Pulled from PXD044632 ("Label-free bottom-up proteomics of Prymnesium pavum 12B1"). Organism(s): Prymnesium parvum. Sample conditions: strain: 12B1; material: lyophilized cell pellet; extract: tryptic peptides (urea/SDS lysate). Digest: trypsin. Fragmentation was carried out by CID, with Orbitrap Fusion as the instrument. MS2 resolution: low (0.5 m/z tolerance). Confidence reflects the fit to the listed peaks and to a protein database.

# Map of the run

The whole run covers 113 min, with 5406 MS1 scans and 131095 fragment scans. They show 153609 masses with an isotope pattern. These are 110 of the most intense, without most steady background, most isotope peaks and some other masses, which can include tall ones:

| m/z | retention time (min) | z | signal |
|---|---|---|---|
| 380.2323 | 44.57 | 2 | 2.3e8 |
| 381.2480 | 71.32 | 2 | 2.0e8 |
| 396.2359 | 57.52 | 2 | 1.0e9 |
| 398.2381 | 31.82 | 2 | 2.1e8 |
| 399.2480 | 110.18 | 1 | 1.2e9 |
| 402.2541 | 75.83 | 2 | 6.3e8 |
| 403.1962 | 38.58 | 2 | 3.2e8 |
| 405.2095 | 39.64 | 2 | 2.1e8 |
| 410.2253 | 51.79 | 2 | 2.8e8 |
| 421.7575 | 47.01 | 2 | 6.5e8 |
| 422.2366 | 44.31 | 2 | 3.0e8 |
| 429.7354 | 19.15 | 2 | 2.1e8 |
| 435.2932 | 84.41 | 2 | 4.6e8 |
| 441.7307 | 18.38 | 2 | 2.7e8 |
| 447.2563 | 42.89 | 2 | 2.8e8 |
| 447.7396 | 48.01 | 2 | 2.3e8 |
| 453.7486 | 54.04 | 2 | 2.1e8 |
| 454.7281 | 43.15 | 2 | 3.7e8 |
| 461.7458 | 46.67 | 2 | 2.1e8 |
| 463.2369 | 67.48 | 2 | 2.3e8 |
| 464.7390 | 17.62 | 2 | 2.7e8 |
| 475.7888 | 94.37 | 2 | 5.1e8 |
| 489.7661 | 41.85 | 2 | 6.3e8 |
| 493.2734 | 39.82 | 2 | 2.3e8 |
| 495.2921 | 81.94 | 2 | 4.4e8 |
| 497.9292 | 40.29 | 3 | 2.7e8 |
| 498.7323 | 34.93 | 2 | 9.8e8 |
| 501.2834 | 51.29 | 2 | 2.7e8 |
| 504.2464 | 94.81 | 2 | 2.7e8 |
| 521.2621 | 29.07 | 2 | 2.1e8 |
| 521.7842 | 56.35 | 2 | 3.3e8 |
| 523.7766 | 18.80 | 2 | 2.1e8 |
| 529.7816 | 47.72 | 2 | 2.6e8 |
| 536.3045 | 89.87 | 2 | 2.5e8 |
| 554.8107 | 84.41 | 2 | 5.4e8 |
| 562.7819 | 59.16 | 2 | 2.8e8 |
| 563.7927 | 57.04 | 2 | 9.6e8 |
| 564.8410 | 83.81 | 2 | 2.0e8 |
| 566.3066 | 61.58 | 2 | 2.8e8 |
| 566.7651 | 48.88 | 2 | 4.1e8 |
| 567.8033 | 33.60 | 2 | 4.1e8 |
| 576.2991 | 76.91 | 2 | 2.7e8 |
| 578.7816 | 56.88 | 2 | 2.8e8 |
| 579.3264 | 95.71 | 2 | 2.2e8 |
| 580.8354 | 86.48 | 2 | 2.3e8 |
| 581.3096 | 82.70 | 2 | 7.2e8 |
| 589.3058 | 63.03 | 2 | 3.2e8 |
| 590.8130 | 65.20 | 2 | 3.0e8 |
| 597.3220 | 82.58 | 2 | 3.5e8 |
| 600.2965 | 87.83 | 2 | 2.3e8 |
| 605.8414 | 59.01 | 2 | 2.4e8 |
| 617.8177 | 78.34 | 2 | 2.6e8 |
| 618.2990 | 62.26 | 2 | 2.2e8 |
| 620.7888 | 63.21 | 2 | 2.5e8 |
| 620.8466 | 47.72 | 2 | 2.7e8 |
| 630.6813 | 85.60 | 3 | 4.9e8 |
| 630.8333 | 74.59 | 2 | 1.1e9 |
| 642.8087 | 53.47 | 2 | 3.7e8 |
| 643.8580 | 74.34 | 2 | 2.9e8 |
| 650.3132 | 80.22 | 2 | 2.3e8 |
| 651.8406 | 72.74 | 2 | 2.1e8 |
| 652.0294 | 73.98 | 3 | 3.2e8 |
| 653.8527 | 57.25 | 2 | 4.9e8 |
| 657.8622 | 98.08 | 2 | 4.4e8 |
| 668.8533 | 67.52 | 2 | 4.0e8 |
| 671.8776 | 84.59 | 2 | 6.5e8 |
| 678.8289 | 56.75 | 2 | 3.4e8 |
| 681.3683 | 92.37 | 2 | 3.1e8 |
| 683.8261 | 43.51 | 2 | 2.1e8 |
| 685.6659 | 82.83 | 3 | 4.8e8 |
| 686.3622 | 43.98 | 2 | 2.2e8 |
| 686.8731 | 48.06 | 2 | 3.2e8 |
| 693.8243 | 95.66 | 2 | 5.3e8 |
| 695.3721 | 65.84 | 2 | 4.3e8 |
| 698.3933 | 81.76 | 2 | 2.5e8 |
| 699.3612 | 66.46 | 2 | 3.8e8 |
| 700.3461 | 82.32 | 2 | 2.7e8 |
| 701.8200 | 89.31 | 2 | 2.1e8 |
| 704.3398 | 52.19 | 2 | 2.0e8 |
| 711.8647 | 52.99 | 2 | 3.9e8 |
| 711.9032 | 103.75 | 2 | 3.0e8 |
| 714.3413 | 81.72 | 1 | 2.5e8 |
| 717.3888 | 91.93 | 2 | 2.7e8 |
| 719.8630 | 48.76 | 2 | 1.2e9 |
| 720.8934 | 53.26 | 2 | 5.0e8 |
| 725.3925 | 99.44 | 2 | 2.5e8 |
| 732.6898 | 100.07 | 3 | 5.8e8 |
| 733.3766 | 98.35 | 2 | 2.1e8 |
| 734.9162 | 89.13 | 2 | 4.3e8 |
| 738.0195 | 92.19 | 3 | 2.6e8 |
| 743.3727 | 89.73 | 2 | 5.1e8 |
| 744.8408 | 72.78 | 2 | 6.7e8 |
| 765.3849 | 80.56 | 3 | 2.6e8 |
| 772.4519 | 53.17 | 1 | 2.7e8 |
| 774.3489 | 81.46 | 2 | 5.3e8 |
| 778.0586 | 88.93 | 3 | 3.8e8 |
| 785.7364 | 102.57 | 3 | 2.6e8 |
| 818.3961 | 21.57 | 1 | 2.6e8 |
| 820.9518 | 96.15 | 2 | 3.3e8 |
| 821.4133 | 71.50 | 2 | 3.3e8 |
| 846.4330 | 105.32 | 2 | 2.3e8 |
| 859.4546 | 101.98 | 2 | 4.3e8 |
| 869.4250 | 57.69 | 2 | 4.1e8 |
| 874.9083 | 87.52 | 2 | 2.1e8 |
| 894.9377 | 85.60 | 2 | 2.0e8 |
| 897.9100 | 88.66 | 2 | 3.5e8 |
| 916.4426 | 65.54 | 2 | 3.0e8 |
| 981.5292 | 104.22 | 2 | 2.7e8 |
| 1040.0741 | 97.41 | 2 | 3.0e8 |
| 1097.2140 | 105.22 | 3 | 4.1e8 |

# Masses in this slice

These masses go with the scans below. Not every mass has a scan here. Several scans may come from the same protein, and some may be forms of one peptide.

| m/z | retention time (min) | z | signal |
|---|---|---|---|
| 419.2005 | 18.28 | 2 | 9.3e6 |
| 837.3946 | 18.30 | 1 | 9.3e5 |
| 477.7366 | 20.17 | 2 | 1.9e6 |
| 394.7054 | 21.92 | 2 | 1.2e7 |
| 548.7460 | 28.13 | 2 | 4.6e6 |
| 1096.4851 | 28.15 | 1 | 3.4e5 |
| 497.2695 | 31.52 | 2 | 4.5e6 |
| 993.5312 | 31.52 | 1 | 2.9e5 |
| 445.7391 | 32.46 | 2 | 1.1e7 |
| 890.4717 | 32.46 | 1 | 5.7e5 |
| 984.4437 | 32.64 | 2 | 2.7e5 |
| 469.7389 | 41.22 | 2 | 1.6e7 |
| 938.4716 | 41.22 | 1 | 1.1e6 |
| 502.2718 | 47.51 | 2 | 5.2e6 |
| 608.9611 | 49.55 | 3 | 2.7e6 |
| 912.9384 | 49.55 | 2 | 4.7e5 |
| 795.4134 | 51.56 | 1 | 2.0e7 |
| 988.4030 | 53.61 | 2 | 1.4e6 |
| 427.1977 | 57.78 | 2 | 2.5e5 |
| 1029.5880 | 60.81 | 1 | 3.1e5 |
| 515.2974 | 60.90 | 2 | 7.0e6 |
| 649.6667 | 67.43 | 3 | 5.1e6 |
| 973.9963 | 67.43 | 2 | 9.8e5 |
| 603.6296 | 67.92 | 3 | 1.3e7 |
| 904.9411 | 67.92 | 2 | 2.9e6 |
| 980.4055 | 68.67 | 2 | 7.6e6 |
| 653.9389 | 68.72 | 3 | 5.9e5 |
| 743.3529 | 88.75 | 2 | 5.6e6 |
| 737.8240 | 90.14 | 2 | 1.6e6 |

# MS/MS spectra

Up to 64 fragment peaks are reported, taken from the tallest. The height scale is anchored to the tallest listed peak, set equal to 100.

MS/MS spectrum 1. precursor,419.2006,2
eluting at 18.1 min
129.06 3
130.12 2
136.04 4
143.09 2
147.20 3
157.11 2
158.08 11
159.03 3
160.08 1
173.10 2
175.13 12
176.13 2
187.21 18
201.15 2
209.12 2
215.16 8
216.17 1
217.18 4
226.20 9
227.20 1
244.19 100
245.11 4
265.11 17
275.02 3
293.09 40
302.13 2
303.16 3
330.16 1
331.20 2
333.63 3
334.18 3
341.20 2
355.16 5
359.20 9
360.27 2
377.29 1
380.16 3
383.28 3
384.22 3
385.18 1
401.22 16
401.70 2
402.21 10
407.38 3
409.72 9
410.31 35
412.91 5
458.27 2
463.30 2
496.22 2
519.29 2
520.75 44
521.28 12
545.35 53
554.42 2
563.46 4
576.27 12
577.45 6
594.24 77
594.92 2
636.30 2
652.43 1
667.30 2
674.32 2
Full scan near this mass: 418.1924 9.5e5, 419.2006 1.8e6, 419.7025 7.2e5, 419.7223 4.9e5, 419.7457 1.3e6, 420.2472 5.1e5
Possible sequences:
1. YESVDPK | confident
Annotation:
- y1-H2O, 129.06
- y1, 147.20
- y2-H2O, 226.20
- y2, 244.19
- a2, 265.11
- b2-H2O, 275.02
- b2, 293.09
- y3, 359.20
- y3 13C, 360.27
- b3, 380.16
- prec-H2O^2, 410.31
- y4, 458.27
- y5, 545.35
- b5-H2O, 576.27
- b5, 594.24
- y6, 674.32

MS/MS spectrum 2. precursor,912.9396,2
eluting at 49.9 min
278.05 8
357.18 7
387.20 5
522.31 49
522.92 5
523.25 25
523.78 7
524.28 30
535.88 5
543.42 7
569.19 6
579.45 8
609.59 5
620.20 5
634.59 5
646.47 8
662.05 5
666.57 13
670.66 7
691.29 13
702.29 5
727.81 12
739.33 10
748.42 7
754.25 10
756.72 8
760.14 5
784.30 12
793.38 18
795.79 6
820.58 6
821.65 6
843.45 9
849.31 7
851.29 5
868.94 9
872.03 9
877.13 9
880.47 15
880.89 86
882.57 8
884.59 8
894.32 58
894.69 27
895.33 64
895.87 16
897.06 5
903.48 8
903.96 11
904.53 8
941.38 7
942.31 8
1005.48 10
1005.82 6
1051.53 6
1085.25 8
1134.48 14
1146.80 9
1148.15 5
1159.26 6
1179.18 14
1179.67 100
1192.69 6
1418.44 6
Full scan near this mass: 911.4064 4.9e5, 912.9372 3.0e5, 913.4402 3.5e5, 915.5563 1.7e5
Possible sequences:
1. IGLSM[+15.9949]KPYVEGEENSR | probable
Annotation:
- b6, 646.47
- y6, 691.29
- y12^2, 727.81
- prec-H2O^2, 903.96
- b9, 1005.48
- b10, 1134.48
- y10, 1179.67

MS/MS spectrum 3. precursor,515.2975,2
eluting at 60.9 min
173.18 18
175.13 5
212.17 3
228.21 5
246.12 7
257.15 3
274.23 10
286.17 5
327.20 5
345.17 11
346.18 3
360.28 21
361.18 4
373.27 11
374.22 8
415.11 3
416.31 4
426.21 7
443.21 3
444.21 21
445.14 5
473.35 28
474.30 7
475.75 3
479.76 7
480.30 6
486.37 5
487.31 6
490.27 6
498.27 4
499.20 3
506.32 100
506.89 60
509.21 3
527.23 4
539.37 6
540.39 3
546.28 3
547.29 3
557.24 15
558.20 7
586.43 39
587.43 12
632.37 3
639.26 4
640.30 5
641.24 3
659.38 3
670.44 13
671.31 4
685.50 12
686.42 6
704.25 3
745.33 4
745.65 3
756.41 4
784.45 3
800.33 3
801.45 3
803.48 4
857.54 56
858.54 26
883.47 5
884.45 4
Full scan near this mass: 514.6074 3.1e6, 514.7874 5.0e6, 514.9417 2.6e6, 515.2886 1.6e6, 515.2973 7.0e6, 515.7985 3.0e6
Possible sequences:
1. ATGDVLLNVK | confident
Annotation:
- b2, 173.18
- b3-H2O, 212.17
- y2-H2O, 228.21
- y2, 246.12
- b4-H2O, 327.20
- b4, 345.17
- y3, 360.28
- y3 13C, 361.18
- b5-H2O, 426.21
- b5, 444.21
- b5 13C, 445.14
- y4, 473.35
- y4 13C, 474.30
- prec-H2O^2, 506.32
- b6-H2O, 539.37
- b6-H2O 13C, 540.39
- b6, 557.24
- b6 13C, 558.20
- y5, 586.43
- y5 13C, 587.43
- b7, 670.44
- b7 13C, 671.31
- y6, 685.50
- y6 13C, 686.42
- a8, 756.41
- b8, 784.45
- y8, 857.54
- y8 13C, 858.54
- b9, 883.47

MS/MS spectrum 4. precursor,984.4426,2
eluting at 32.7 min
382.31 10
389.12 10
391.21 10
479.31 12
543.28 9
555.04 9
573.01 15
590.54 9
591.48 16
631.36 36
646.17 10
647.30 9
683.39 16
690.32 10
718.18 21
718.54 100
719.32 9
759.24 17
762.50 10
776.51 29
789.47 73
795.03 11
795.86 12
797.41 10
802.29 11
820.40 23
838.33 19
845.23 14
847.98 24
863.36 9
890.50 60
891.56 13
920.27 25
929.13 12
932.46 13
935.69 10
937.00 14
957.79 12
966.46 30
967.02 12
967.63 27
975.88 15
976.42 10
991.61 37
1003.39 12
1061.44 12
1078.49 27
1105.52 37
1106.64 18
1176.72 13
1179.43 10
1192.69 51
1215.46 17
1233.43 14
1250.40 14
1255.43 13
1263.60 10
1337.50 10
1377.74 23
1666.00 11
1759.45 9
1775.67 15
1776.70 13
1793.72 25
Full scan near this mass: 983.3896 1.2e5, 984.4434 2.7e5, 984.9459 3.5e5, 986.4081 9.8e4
Possible sequences:
1. ADSSTENASNTTASSQLQR | confident
Annotation:
- y5, 631.36
- y6, 718.54
- b8-NH3, 759.24
- b8, 776.51
- y7, 789.47
- y16^2, 847.98
- b9, 863.36
- y8, 890.50
- y8 13C, 891.56
- y9, 991.61
- b11-NH3, 1061.44
- b11, 1078.49
- y10, 1105.52
- y10 13C, 1106.64
- b12, 1179.43
- y11, 1192.69
- y12, 1263.60
- b14, 1337.50
- y13, 1377.74
- b18, 1793.72

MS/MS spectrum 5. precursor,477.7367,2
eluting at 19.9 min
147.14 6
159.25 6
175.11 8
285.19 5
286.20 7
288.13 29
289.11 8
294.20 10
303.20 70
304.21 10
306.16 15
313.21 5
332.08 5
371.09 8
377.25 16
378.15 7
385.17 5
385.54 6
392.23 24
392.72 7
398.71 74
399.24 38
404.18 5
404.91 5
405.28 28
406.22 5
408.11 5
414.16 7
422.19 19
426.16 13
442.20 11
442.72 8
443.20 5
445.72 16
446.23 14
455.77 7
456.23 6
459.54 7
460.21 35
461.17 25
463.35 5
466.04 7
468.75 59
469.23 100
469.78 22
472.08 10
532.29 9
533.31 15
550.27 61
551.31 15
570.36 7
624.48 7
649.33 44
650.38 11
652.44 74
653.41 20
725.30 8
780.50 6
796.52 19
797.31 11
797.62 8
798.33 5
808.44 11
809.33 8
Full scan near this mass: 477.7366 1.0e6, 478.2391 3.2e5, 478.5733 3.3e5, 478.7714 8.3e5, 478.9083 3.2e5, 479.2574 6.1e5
Possible sequences:
1. ASFVQQM[+15.9949]K | confident
Annotation:
- y1, 147.14
- b3-H2O, 288.13
- y2, 294.20
- b3, 306.16
- a4, 377.25
- y6^2, 398.71
- y3-H2O, 404.18
- b4, 405.28
- b4 13C, 406.22
- y3, 422.19
- y7^2, 442.20
- prec-H2O^2, 469.23
- y4-H2O, 532.29
- b5, 533.31
- y4, 550.27
- y4 13C, 551.31
- y5, 649.33
- y5 13C, 650.38
- y6, 796.52
- b7, 808.44

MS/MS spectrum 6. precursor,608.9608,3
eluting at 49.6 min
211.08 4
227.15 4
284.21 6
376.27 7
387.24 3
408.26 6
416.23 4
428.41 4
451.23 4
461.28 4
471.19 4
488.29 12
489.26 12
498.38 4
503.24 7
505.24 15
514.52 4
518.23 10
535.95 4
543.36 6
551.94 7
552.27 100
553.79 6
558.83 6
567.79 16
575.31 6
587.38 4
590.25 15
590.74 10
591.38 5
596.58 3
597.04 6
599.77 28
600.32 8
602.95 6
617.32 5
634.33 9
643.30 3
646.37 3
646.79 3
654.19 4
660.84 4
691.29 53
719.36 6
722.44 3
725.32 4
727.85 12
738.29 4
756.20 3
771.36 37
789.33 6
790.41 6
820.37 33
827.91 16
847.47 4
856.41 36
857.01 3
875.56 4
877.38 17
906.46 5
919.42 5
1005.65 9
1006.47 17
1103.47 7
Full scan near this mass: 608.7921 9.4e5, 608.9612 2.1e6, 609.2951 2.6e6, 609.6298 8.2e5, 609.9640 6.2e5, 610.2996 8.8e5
Same neutral mass as scan 2, at another charge and at about the same time. Shared peaks include that scan's b6, b9, y6 and y12^2.
Possible sequences:
1. IGLSM[+15.9949]KPYVEGEENSR | confident
Annotation:
- b3, 284.21
- y3, 376.27
- y4-NH3, 488.29
- y4, 505.24
- b5, 518.23
- y14^3, 552.27
- b10^2, 567.79
- y10^2, 590.25
- y5-NH3, 617.32
- y5, 634.33
- b6, 646.37
- b12^2, 660.84
- y6, 691.29
- y12^2, 727.85
- y13^2, 771.36
- y7, 820.37
- y14^2, 827.91
- y15^2, 856.41
- b8, 906.46
- y8, 919.42
- b9, 1005.65

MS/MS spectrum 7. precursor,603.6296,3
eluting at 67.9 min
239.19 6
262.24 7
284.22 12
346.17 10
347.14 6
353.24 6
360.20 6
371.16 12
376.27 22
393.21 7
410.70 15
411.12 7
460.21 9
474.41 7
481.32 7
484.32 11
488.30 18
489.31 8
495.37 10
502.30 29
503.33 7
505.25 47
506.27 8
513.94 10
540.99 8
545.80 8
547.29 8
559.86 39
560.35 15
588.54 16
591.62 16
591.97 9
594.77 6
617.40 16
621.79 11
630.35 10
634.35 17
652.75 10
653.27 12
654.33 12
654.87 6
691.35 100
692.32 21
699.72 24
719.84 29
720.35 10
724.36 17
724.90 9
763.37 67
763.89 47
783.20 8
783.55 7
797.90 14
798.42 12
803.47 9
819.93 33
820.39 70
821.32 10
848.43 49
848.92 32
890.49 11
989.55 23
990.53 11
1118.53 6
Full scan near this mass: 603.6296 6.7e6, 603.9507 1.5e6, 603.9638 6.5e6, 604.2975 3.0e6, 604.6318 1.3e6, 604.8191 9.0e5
Relative to scan 6, the neutral mass is about 15.99 Da lighter. The peaks in common include scan 6's b3, y3, y4, y5, y6 and y7. Moved by the same mass, divided by the ion's charge: that scan's b5 to 502.30, b6 to 630.35, b8 to 890.49, b9 to 989.55, b10^2 to 559.86.
Possible sequences:
1. IGLSMKPYVEGEENSR | confident
Annotation:
- y2, 262.24
- b3, 284.22
- y6^2, 346.17
- b4-H2O, 353.24
- b4, 371.16
- y3, 376.27
- y7^2, 410.70
- y8^2, 460.21
- b5-H2O, 484.32
- b9^2, 495.37
- b5, 502.30
- b5 13C, 503.33
- y4, 505.25
- y4 13C, 506.27
- y14^3, 547.29
- b10^2, 559.86
- b11^2, 588.54
- b6, 630.35
- y5, 634.35
- b12^2, 652.75
- y11^2, 654.33
- y6, 691.35
- y6 13C, 692.32
- y12^2, 719.84
- y13^2, 763.37
- y14^2, 819.93
- y7, 820.39
- y7 13C, 821.32
- y15^2, 848.43
- b8, 890.49
- b9, 989.55
- b9 13C, 990.53
- b10, 1118.53

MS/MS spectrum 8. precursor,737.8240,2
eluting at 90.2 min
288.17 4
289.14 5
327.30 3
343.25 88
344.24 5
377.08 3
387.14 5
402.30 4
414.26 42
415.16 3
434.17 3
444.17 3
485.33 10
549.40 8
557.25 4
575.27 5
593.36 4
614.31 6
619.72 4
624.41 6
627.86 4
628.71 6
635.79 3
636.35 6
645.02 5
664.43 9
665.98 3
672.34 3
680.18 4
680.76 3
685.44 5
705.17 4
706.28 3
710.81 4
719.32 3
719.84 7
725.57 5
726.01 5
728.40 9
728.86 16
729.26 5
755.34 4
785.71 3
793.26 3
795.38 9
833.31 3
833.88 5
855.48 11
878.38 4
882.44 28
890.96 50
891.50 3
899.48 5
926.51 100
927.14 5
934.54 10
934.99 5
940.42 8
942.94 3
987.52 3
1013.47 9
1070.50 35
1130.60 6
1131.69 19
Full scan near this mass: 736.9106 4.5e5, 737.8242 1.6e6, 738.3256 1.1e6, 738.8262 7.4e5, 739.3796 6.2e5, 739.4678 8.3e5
Possible sequences:
1. MSSVGMSMDFINR | confident
Annotation:
- b3-H2O, 288.17
- y2, 289.14
- b4-H2O, 387.14
- y3, 402.30
- a5, 434.17
- b5-H2O, 444.17
- y4, 549.40
- b6-H2O, 575.27
- b6, 593.36
- y5, 664.43
- y12^2, 672.34
- prec-H2O^2, 728.86
- b8-H2O, 793.26
- y6, 795.38
- y7, 882.44
- b9, 926.51
- y8, 1013.47
- y9, 1070.50

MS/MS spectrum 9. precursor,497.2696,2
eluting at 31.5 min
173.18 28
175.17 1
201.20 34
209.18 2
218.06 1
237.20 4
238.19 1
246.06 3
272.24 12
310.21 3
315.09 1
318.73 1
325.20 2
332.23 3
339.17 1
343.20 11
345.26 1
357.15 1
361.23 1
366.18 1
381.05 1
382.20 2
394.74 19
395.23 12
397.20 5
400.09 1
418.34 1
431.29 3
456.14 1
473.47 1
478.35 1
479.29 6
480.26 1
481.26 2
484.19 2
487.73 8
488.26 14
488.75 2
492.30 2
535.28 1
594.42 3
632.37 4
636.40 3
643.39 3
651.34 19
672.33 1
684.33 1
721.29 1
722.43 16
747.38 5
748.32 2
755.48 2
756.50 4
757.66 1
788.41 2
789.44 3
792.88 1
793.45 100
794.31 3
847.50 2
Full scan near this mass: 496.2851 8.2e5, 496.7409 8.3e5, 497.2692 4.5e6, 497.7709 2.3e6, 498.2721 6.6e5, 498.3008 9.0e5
Possible sequences:
1. TVAAGVNAYK | confident
Annotation:
- a2, 173.18
- b2, 201.20
- b3, 272.24
- y2, 310.21
- b4, 343.20
- y8^2, 397.20
- b6-H2O, 481.26
- prec-H2O^2, 488.26
- y5, 594.42
- y6, 651.34
- y7, 722.43
- y8, 793.45
- y8 13C, 794.31

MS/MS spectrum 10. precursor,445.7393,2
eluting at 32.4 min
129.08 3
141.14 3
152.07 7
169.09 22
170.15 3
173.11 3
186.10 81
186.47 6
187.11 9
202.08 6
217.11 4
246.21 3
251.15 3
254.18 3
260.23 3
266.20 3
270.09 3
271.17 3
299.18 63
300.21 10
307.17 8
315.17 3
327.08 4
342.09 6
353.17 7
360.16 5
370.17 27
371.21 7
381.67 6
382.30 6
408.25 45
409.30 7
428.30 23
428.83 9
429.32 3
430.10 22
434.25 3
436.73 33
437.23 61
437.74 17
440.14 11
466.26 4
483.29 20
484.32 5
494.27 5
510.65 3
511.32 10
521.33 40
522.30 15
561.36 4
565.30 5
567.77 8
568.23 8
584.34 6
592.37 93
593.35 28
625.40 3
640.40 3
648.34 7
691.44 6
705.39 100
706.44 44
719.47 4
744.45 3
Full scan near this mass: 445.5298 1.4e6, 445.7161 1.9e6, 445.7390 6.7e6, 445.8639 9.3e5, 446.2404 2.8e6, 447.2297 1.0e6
Possible sequences:
1. GQLALTC[+57.0215]K | confident
Annotation:
- y1-H2O, 129.08
- b2-NH3, 169.09
- b2, 186.10
- a3, 271.17
- b3, 299.18
- y2, 307.17
- b4, 370.17
- b4 13C, 371.21
- y3, 408.25
- y3 13C, 409.30
- prec-H2O^2, 437.23
- b5-NH3, 466.26
- b5, 483.29
- b5 13C, 484.32
- y4, 521.33
- y4 13C, 522.30
- b6, 584.34
- y5, 592.37
- y5 13C, 593.35
- y6, 705.39
- y6 13C, 706.44
- b7, 744.45

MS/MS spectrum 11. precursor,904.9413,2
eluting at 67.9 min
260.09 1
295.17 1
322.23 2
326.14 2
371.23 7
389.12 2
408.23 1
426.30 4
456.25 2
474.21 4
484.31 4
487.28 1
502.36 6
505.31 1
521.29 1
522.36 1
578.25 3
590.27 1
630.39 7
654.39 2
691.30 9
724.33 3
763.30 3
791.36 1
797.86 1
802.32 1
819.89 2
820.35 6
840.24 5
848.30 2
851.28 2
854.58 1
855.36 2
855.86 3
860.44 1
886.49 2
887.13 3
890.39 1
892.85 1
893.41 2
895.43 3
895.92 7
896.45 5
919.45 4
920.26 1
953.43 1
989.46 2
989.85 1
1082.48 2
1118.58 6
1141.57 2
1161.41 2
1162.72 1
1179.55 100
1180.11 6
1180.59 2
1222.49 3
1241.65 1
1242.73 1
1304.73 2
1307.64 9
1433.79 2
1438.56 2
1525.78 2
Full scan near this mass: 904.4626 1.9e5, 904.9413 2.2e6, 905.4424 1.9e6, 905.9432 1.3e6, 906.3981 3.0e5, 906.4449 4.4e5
The same neutral mass as scan 7, in a different charge state and at about the same time. The peaks in common include that scan's b6, b9, b10, y6, y7, y11^2, y13^2 and y14^2.
Possible sequences:
1. IGLSMKPYVEGEENSR | confident
Annotation:
- b4, 371.23
- a5, 474.21
- b5-H2O, 484.31
- b5, 502.36
- b6, 630.39
- y11^2, 654.39
- y6, 691.30
- y13^2, 763.30
- y14^2, 819.89
- y7, 820.35
- prec-H2O^2, 895.92
- y8, 919.45
- y8 13C, 920.26
- b9, 989.46
- y9, 1082.48
- b10, 1118.58
- y10, 1179.55
- y11, 1307.64

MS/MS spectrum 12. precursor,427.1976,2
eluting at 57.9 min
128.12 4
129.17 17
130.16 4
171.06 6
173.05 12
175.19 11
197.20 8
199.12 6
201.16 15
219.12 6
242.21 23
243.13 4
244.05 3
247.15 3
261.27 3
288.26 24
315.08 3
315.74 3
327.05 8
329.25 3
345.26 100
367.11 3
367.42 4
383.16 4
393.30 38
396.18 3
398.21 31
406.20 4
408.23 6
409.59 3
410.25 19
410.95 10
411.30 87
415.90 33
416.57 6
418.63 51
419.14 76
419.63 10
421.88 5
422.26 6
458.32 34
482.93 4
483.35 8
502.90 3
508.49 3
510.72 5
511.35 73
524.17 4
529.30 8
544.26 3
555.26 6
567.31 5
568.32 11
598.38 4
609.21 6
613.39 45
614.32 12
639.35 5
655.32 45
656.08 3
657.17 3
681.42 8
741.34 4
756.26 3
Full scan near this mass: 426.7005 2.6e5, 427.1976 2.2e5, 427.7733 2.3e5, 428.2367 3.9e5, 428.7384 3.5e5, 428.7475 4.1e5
Possible sequences: no confident match

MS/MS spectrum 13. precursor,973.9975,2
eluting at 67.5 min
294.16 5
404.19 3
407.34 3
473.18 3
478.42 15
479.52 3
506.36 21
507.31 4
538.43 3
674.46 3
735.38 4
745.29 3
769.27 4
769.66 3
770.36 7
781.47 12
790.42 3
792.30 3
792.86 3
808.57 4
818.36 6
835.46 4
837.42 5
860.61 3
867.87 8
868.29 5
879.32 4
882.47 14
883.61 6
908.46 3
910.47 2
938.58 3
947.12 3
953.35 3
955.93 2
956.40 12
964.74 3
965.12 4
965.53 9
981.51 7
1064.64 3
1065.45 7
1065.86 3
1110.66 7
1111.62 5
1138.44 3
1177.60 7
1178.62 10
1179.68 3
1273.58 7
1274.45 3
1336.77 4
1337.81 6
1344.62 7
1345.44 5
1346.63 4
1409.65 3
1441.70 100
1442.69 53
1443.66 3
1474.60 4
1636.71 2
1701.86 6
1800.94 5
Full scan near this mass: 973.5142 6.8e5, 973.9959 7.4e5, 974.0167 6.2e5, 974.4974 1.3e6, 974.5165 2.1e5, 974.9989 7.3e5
Possible sequences:
1. VLVGHPAYEVTGGEVTYR | confident
Annotation:
- b3-H2O, 294.16
- a5, 478.42
- b5, 506.36
- b5 13C, 507.31
- y4, 538.43
- b7, 674.46
- y7, 781.47
- y15^2, 818.36
- b8, 837.42
- y16^2, 867.87
- y8, 882.47
- y8 13C, 883.61
- a9, 938.58
- prec-H2O^2, 965.12
- y9, 981.51
- b10, 1065.45
- y10, 1110.66
- y10 13C, 1111.62
- y11, 1273.58
- y11 13C, 1274.45
- y12, 1344.62
- y12 13C, 1345.44
- b14, 1409.65
- y13, 1441.70
- y13 13C, 1442.69

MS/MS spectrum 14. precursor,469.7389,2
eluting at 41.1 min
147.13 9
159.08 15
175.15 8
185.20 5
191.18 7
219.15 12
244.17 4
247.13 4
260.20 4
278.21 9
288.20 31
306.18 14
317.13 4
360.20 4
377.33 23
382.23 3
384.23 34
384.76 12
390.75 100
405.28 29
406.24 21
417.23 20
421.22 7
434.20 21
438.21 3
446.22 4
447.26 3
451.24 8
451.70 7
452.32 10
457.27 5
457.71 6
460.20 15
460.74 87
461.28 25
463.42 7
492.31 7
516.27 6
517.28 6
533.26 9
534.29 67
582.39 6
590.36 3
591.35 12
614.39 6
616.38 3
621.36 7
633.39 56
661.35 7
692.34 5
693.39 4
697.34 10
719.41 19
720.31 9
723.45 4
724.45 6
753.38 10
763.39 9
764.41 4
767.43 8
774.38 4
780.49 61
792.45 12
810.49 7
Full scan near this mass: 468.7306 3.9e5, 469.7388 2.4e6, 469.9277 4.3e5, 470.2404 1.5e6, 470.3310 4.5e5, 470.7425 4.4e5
Compared with scan 5, this peptide measures about 16.00 Da lighter. Shared peaks include scan 5's b3, b4, b5 and y1. Moved by the same mass: that scan's b7 to 792.45, y3 to 406.24, y4 to 534.29, y5 to 633.39, y6 to 780.49.
Possible sequences:
1. ASFVQQMK | confident
Annotation:
- y1, 147.13
- b2, 159.08
- y2-H2O, 260.20
- y2 or a3, 278.21
- b3-H2O, 288.20
- b3, 306.18
- y6^2, 390.75
- b4, 405.28
- y3, 406.24
- y7^2, 434.20
- prec-H2O^2, 460.74
- b5, 533.26
- y4, 534.29
- y5-NH3, 616.38
- y5, 633.39
- b6, 661.35
- y6-NH3, 763.39
- b7-H2O, 774.38
- y6, 780.49
- b7, 792.45

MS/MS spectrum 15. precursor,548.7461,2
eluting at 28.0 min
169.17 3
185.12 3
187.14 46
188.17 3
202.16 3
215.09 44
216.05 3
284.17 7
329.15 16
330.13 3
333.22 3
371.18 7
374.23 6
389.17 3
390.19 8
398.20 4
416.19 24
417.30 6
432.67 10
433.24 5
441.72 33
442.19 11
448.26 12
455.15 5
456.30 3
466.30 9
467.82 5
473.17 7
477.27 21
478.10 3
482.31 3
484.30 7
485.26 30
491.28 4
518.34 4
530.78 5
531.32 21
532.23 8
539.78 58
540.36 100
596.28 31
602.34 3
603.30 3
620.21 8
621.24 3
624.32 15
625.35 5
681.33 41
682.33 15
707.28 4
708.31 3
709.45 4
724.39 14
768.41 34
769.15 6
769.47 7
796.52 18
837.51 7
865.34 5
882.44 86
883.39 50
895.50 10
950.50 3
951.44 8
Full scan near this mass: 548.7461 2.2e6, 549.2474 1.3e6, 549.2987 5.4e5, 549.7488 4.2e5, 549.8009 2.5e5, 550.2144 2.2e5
Possible sequences:
1. DVNSGFSGGEK | confident
Annotation:
- a2, 187.14
- b2, 215.09
- b3, 329.15
- y3, 333.22
- y4, 390.19
- b4-H2O, 398.20
- b4, 416.19
- b4 13C, 417.30
- y9-H2O^2, 432.67
- y9^2, 441.72
- b5-H2O, 455.15
- b5, 473.17
- y5, 477.27
- y5 13C, 478.10
- y10^2, 491.28
- prec-H2O^2, 539.78
- b6-H2O, 602.34
- b6, 620.21
- b6 13C, 621.24
- y6, 624.32
- y6 13C, 625.35
- y7, 681.33
- y7 13C, 682.33
- b7, 707.28
- y8, 768.41
- y9-NH3, 865.34
- y9, 882.44
- y9 13C, 883.39
- b10, 950.50

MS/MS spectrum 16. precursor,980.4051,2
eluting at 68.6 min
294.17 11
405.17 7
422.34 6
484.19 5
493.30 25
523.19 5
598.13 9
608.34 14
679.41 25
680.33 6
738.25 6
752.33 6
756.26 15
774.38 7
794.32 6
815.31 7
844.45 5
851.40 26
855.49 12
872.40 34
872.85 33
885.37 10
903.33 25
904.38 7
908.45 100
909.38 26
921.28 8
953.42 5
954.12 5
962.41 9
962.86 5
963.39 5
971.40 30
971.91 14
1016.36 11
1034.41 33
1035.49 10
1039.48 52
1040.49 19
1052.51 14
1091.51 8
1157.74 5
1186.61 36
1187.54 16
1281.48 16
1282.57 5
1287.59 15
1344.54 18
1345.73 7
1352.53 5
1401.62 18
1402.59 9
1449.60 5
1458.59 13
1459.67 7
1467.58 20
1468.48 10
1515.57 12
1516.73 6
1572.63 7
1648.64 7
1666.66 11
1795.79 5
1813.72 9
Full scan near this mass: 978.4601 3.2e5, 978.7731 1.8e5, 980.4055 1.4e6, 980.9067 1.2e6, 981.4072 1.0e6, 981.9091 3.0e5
Possible sequences:
1. SEGGGGGGGGTFMGGDADAQFK | confident
Annotation:
- y2, 294.17
- y3-NH3, 405.17
- y3, 422.34
- b7-H2O, 484.19
- y4, 493.30
- b9-H2O, 598.13
- y5, 608.34
- y6, 679.41
- y6 13C, 680.33
- b11-H2O, 756.26
- b11, 774.38
- y7, 794.32
- y18^2, 815.31
- y8, 851.40
- y20^2, 872.40
- b12-H2O, 903.33
- y9, 908.45
- y9 13C, 909.38
- b12, 921.28
- prec-H2O^2, 971.40
- b13-H2O, 1034.41
- b13-H2O 13C, 1035.49
- y10, 1039.48
- y10 13C, 1040.49
- b13, 1052.51
- b14-H2O, 1091.51
- y11, 1186.61
- y11 13C, 1187.54
- b16, 1281.48
- b16 13C, 1282.57
- y12, 1287.59
- y13, 1344.54
- y13 13C, 1345.73
- b17, 1352.53
- y14, 1401.62
- y14 13C, 1402.59
- b18-H2O, 1449.60
- y15, 1458.59
- y15 13C, 1459.67
- b18, 1467.58
- b18 13C, 1468.48
- y16, 1515.57
- y16 13C, 1516.73
- y17, 1572.63
- b20-H2O, 1648.64
- b20, 1666.66
- b21-H2O, 1795.79
- b21, 1813.72

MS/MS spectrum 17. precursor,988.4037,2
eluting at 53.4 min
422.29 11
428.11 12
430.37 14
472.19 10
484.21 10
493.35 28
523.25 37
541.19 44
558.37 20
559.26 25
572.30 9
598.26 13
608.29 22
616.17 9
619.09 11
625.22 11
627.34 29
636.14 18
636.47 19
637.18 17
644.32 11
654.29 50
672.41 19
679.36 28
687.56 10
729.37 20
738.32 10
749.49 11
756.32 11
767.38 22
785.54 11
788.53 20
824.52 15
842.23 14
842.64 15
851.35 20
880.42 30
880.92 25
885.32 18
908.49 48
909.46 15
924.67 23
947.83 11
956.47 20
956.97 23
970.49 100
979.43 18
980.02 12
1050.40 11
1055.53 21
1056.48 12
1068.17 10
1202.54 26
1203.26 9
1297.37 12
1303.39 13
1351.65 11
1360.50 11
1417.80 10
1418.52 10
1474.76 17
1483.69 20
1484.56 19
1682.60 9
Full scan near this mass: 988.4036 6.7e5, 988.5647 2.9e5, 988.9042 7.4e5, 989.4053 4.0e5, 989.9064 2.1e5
Relative to scan 16, this peptide measures about 16.00 Da heavier. Shared peaks include that scan's y3, y4, y5, y6, y8 and y9. Shifted by that mass: scan 16's b18 to 1483.69, b20 to 1682.60, y10 to 1055.53, y11 to 1202.54, y13 to 1360.50.
Possible sequences:
1. SEGGGGGGGGTFM[+15.9949]GGDADAQFK | confident
Annotation:
- y3, 422.29
- b7-H2O, 484.21
- y4, 493.35
- b8-H2O, 541.19
- b8, 559.26
- b9-H2O, 598.26
- y5, 608.29
- b9, 616.17
- y6, 679.36
- b11-H2O, 756.32
- y8, 851.35
- y20^2, 880.42
- y9, 908.49
- y9 13C, 909.46
- prec-H2O^2, 979.43
- b13-H2O, 1050.40
- y10, 1055.53
- y10 13C, 1056.48
- y11, 1202.54
- y13, 1360.50
- y14, 1417.80
- y15, 1474.76
- b18, 1483.69
- b18 13C, 1484.56
- b20, 1682.60

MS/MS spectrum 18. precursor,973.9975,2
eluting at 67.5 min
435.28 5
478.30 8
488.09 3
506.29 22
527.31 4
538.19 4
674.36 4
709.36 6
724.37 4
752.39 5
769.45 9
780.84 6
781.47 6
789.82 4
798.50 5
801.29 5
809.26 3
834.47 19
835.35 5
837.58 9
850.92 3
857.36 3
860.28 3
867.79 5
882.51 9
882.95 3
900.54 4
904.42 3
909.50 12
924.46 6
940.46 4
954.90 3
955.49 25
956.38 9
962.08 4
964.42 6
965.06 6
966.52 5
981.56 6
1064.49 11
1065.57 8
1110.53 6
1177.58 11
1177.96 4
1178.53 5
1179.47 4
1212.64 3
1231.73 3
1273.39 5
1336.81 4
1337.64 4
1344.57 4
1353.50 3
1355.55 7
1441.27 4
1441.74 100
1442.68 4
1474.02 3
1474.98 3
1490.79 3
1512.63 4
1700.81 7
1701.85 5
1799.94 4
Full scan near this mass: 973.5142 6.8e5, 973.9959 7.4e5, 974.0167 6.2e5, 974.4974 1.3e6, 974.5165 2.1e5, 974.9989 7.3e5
Same precursor as scan 13 and at about the same time. Shared peaks include scan 13's b5, b7, b8, y7, y8, y9, y10 and y13.
Possible sequences:
1. VLVGHPAYEVTGGEVTYR | confident
Annotation:
- a5, 478.30
- b5, 506.29
- b7, 674.36
- y6, 724.37
- y7, 781.47
- b8, 837.58
- y8, 882.51
- prec-H2O^2, 965.06
- b9, 966.52
- y9, 981.56
- y10, 1110.53
- y13, 1441.74
- y13 13C, 1442.68
- b15-H2O, 1490.79

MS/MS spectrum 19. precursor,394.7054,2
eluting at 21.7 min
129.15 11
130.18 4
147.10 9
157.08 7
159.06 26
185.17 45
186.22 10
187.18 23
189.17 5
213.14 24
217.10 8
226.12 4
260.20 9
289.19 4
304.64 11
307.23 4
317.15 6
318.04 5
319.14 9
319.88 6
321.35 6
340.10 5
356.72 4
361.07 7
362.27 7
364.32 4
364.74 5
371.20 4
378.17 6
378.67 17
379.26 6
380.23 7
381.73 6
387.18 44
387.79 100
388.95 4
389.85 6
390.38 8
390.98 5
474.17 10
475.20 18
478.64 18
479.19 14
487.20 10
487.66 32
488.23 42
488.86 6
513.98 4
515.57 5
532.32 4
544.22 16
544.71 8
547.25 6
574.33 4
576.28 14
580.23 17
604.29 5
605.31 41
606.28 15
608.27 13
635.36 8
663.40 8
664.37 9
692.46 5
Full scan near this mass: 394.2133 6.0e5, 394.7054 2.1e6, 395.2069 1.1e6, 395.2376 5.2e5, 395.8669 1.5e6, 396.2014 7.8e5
Possible sequences: no confident match

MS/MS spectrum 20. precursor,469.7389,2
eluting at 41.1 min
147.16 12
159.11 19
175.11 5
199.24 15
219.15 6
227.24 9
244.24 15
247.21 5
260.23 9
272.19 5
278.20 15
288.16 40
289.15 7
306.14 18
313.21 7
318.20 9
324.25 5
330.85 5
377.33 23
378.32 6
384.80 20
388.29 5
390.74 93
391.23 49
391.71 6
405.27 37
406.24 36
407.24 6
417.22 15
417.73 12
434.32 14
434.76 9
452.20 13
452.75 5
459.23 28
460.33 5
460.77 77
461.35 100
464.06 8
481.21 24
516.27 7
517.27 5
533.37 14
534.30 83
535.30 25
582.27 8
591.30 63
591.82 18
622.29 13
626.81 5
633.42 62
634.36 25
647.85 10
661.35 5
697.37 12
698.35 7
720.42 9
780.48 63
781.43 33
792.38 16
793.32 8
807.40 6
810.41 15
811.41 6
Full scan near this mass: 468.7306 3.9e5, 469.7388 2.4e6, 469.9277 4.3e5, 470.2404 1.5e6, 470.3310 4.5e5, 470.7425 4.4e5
The same precursor as scan 14 and at about the same time. Recurring here: scan 14's b6, b7, y1, y4, y5, y6, y6^2 and y7^2.
Possible sequences:
1. ASFVQQMK | confident
Annotation:
- y1, 147.16
- b2, 159.11
- y2-H2O, 260.23
- y2 or a3, 278.20
- b3-H2O, 288.16
- b3, 306.14
- y6^2, 390.74
- b4, 405.27
- y7^2, 434.32
- prec-H2O^2, 460.77
- b5, 533.37
- y4, 534.30
- y4 13C, 535.30
- y5, 633.42
- y5 13C, 634.36
- b6, 661.35
- y6, 780.48
- y6 13C, 781.43
- b7, 792.38
- b7 13C, 793.32

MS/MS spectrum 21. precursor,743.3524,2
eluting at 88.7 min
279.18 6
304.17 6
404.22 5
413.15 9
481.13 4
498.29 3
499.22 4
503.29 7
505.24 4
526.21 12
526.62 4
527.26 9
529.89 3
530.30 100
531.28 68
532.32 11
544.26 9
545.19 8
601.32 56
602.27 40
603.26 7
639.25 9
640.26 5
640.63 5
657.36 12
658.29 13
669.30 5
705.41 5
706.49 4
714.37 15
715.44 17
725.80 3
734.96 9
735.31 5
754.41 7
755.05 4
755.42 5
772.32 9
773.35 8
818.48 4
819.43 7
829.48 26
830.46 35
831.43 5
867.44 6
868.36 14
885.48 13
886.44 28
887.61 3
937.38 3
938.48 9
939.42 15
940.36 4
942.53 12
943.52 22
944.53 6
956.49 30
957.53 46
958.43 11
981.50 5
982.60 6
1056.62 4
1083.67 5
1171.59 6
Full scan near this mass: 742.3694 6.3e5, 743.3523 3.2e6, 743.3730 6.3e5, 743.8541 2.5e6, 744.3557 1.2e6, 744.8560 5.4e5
Possible sequences:
1. EGEDLLDLAPEER | confident
Annotation:
- y2, 304.17
- b4-H2O, 413.15
- b5-H2O, 526.21
- y4, 530.30
- b5, 544.26
- y5, 601.32
- b6-H2O, 639.25
- b6-H2O 13C, 640.26
- b6, 657.36
- y6, 714.37
- b7-H2O, 754.41
- b7, 772.32
- y7, 829.48
- b8-H2O, 867.44
- b8, 885.48
- b9-H2O, 938.48
- y8, 942.53
- b9, 956.49

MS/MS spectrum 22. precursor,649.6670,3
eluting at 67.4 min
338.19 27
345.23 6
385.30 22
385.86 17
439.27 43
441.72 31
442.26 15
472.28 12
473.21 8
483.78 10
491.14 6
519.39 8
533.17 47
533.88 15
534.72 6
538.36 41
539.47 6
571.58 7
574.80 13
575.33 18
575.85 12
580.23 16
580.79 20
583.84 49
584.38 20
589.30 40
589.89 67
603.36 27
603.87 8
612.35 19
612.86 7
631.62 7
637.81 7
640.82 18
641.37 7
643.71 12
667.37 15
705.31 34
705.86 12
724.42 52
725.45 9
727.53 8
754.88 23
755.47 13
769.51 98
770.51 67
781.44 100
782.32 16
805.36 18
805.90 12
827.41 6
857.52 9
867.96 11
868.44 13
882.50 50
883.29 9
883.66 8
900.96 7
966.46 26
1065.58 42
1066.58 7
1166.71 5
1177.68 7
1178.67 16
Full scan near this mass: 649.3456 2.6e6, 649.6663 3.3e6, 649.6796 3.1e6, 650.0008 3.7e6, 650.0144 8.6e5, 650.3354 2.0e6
Same neutral mass as scan 13, at another charge and at about the same time. Shared peaks include that scan's b10, y4, y7, y8 and y16^2.
Possible sequences:
1. VLVGHPAYEVTGGEVTYR | confident
Annotation:
- y2, 338.19
- y3, 439.27
- y8^2, 441.72
- b9^2, 483.78
- b10^2, 533.17
- y4, 538.36
- y4 13C, 539.47
- b11-H2O^2, 574.80
- b11^2, 583.84
- b6, 603.36
- b12^2, 612.35
- y11^2, 637.81
- b13^2, 640.82
- prec-H2O^3, 643.71
- y5, 667.37
- b14^2, 705.31
- y6, 724.42
- y6 13C, 725.45
- b15^2, 754.88
- y7, 781.44
- y7 13C, 782.32
- b16^2, 805.36
- y16^2, 867.96
- y8, 882.50
- b9, 966.46
- b10, 1065.58
- b10 13C, 1066.58
- b11, 1166.71

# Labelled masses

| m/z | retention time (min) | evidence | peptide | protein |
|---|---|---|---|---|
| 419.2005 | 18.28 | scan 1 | YESVDPK | S1 motif domain-containing protein (A0AB34IUL3) |
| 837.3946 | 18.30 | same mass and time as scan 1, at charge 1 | YESVDPK | S1 motif domain-containing protein (A0AB34IUL3) |
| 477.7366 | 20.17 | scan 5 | ASFVQQM[+15.9949]K | S1 motif domain-containing protein (A0AB34IUL3) |
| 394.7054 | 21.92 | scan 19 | unlabelled | - |
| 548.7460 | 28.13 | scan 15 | DVNSGFSGGEK | ABC transporter domain-containing protein (A0AB34K1U0) |
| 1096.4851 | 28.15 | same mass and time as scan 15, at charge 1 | DVNSGFSGGEK | ABC transporter domain-containing protein (A0AB34K1U0) |
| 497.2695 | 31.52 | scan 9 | TVAAGVNAYK | ABC transporter domain-containing protein (A0AB34K1U0) |
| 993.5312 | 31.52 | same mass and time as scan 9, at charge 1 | TVAAGVNAYK | ABC transporter domain-containing protein (A0AB34K1U0) |
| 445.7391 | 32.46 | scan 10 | GQLALTC[+57.0215]K | S1 motif domain-containing protein (A0AB34IUL3) |
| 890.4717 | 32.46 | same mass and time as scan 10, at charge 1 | GQLALTC[+57.0215]K | S1 motif domain-containing protein (A0AB34IUL3) |
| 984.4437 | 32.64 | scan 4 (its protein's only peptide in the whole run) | ADSSTENASNTTASSQLQR | Uncharacterized protein (A0AB34JTV0) (rests on one peptide) |
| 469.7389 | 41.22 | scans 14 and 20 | ASFVQQMK | S1 motif domain-containing protein (A0AB34IUL3) |
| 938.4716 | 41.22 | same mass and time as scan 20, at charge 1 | ASFVQQMK | S1 motif domain-containing protein (A0AB34IUL3) |
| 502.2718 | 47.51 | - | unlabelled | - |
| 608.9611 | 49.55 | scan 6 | IGLSM[+15.9949]KPYVEGEENSR | S1 motif domain-containing protein (A0AB34IUL3) |
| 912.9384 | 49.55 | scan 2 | IGLSM[+15.9949]KPYVEGEENSR | S1 motif domain-containing protein (A0AB34IUL3) |
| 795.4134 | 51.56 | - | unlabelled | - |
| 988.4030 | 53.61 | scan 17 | SEGGGGGGGGTFM[+15.9949]GGDADAQFK | S1 motif domain-containing protein (A0AB34IUL3) |
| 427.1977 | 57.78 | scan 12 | unlabelled | - |
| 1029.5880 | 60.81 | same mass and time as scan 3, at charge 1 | ATGDVLLNVK | ABC transporter domain-containing protein (A0AB34K1U0) |
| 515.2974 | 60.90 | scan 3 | ATGDVLLNVK | ABC transporter domain-containing protein (A0AB34K1U0) |
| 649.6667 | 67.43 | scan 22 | VLVGHPAYEVTGGEVTYR | ABC transporter domain-containing protein (A0AB34K1U0) |
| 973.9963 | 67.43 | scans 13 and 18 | VLVGHPAYEVTGGEVTYR | ABC transporter domain-containing protein (A0AB34K1U0) |
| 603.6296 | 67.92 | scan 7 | IGLSMKPYVEGEENSR | S1 motif domain-containing protein (A0AB34IUL3) |
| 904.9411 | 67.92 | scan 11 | IGLSMKPYVEGEENSR | S1 motif domain-containing protein (A0AB34IUL3) |
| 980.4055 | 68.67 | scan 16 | SEGGGGGGGGTFMGGDADAQFK | S1 motif domain-containing protein (A0AB34IUL3) |
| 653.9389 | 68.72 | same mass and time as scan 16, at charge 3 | SEGGGGGGGGTFMGGDADAQFK | S1 motif domain-containing protein (A0AB34IUL3) |
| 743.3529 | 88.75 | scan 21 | EGEDLLDLAPEER | ABC transporter domain-containing protein (A0AB34K1U0) |
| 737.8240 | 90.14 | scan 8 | MSSVGMSMDFINR | ABC transporter domain-containing protein (A0AB34K1U0) |

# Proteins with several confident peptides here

- Scans 1, 2, 5, 6, 7, 10, 11, 14, 16, 17 and 20: 5 peptides of S1 motif domain-containing protein (AB1Y20_008465, A0AB34IUL3). These scans cover residues 151-158, 175-181, 245-260, 267-288 and 316-323 of its 334 residues.
- Scans 3, 8, 9, 13, 15, 18, 21 and 22: 6 peptides of ABC transporter domain-containing protein (AB1Y20_015741, A0AB34K1U0). These scans cover residues 39-48, 89-119, 172-195 and 227-236 of its 291 residues.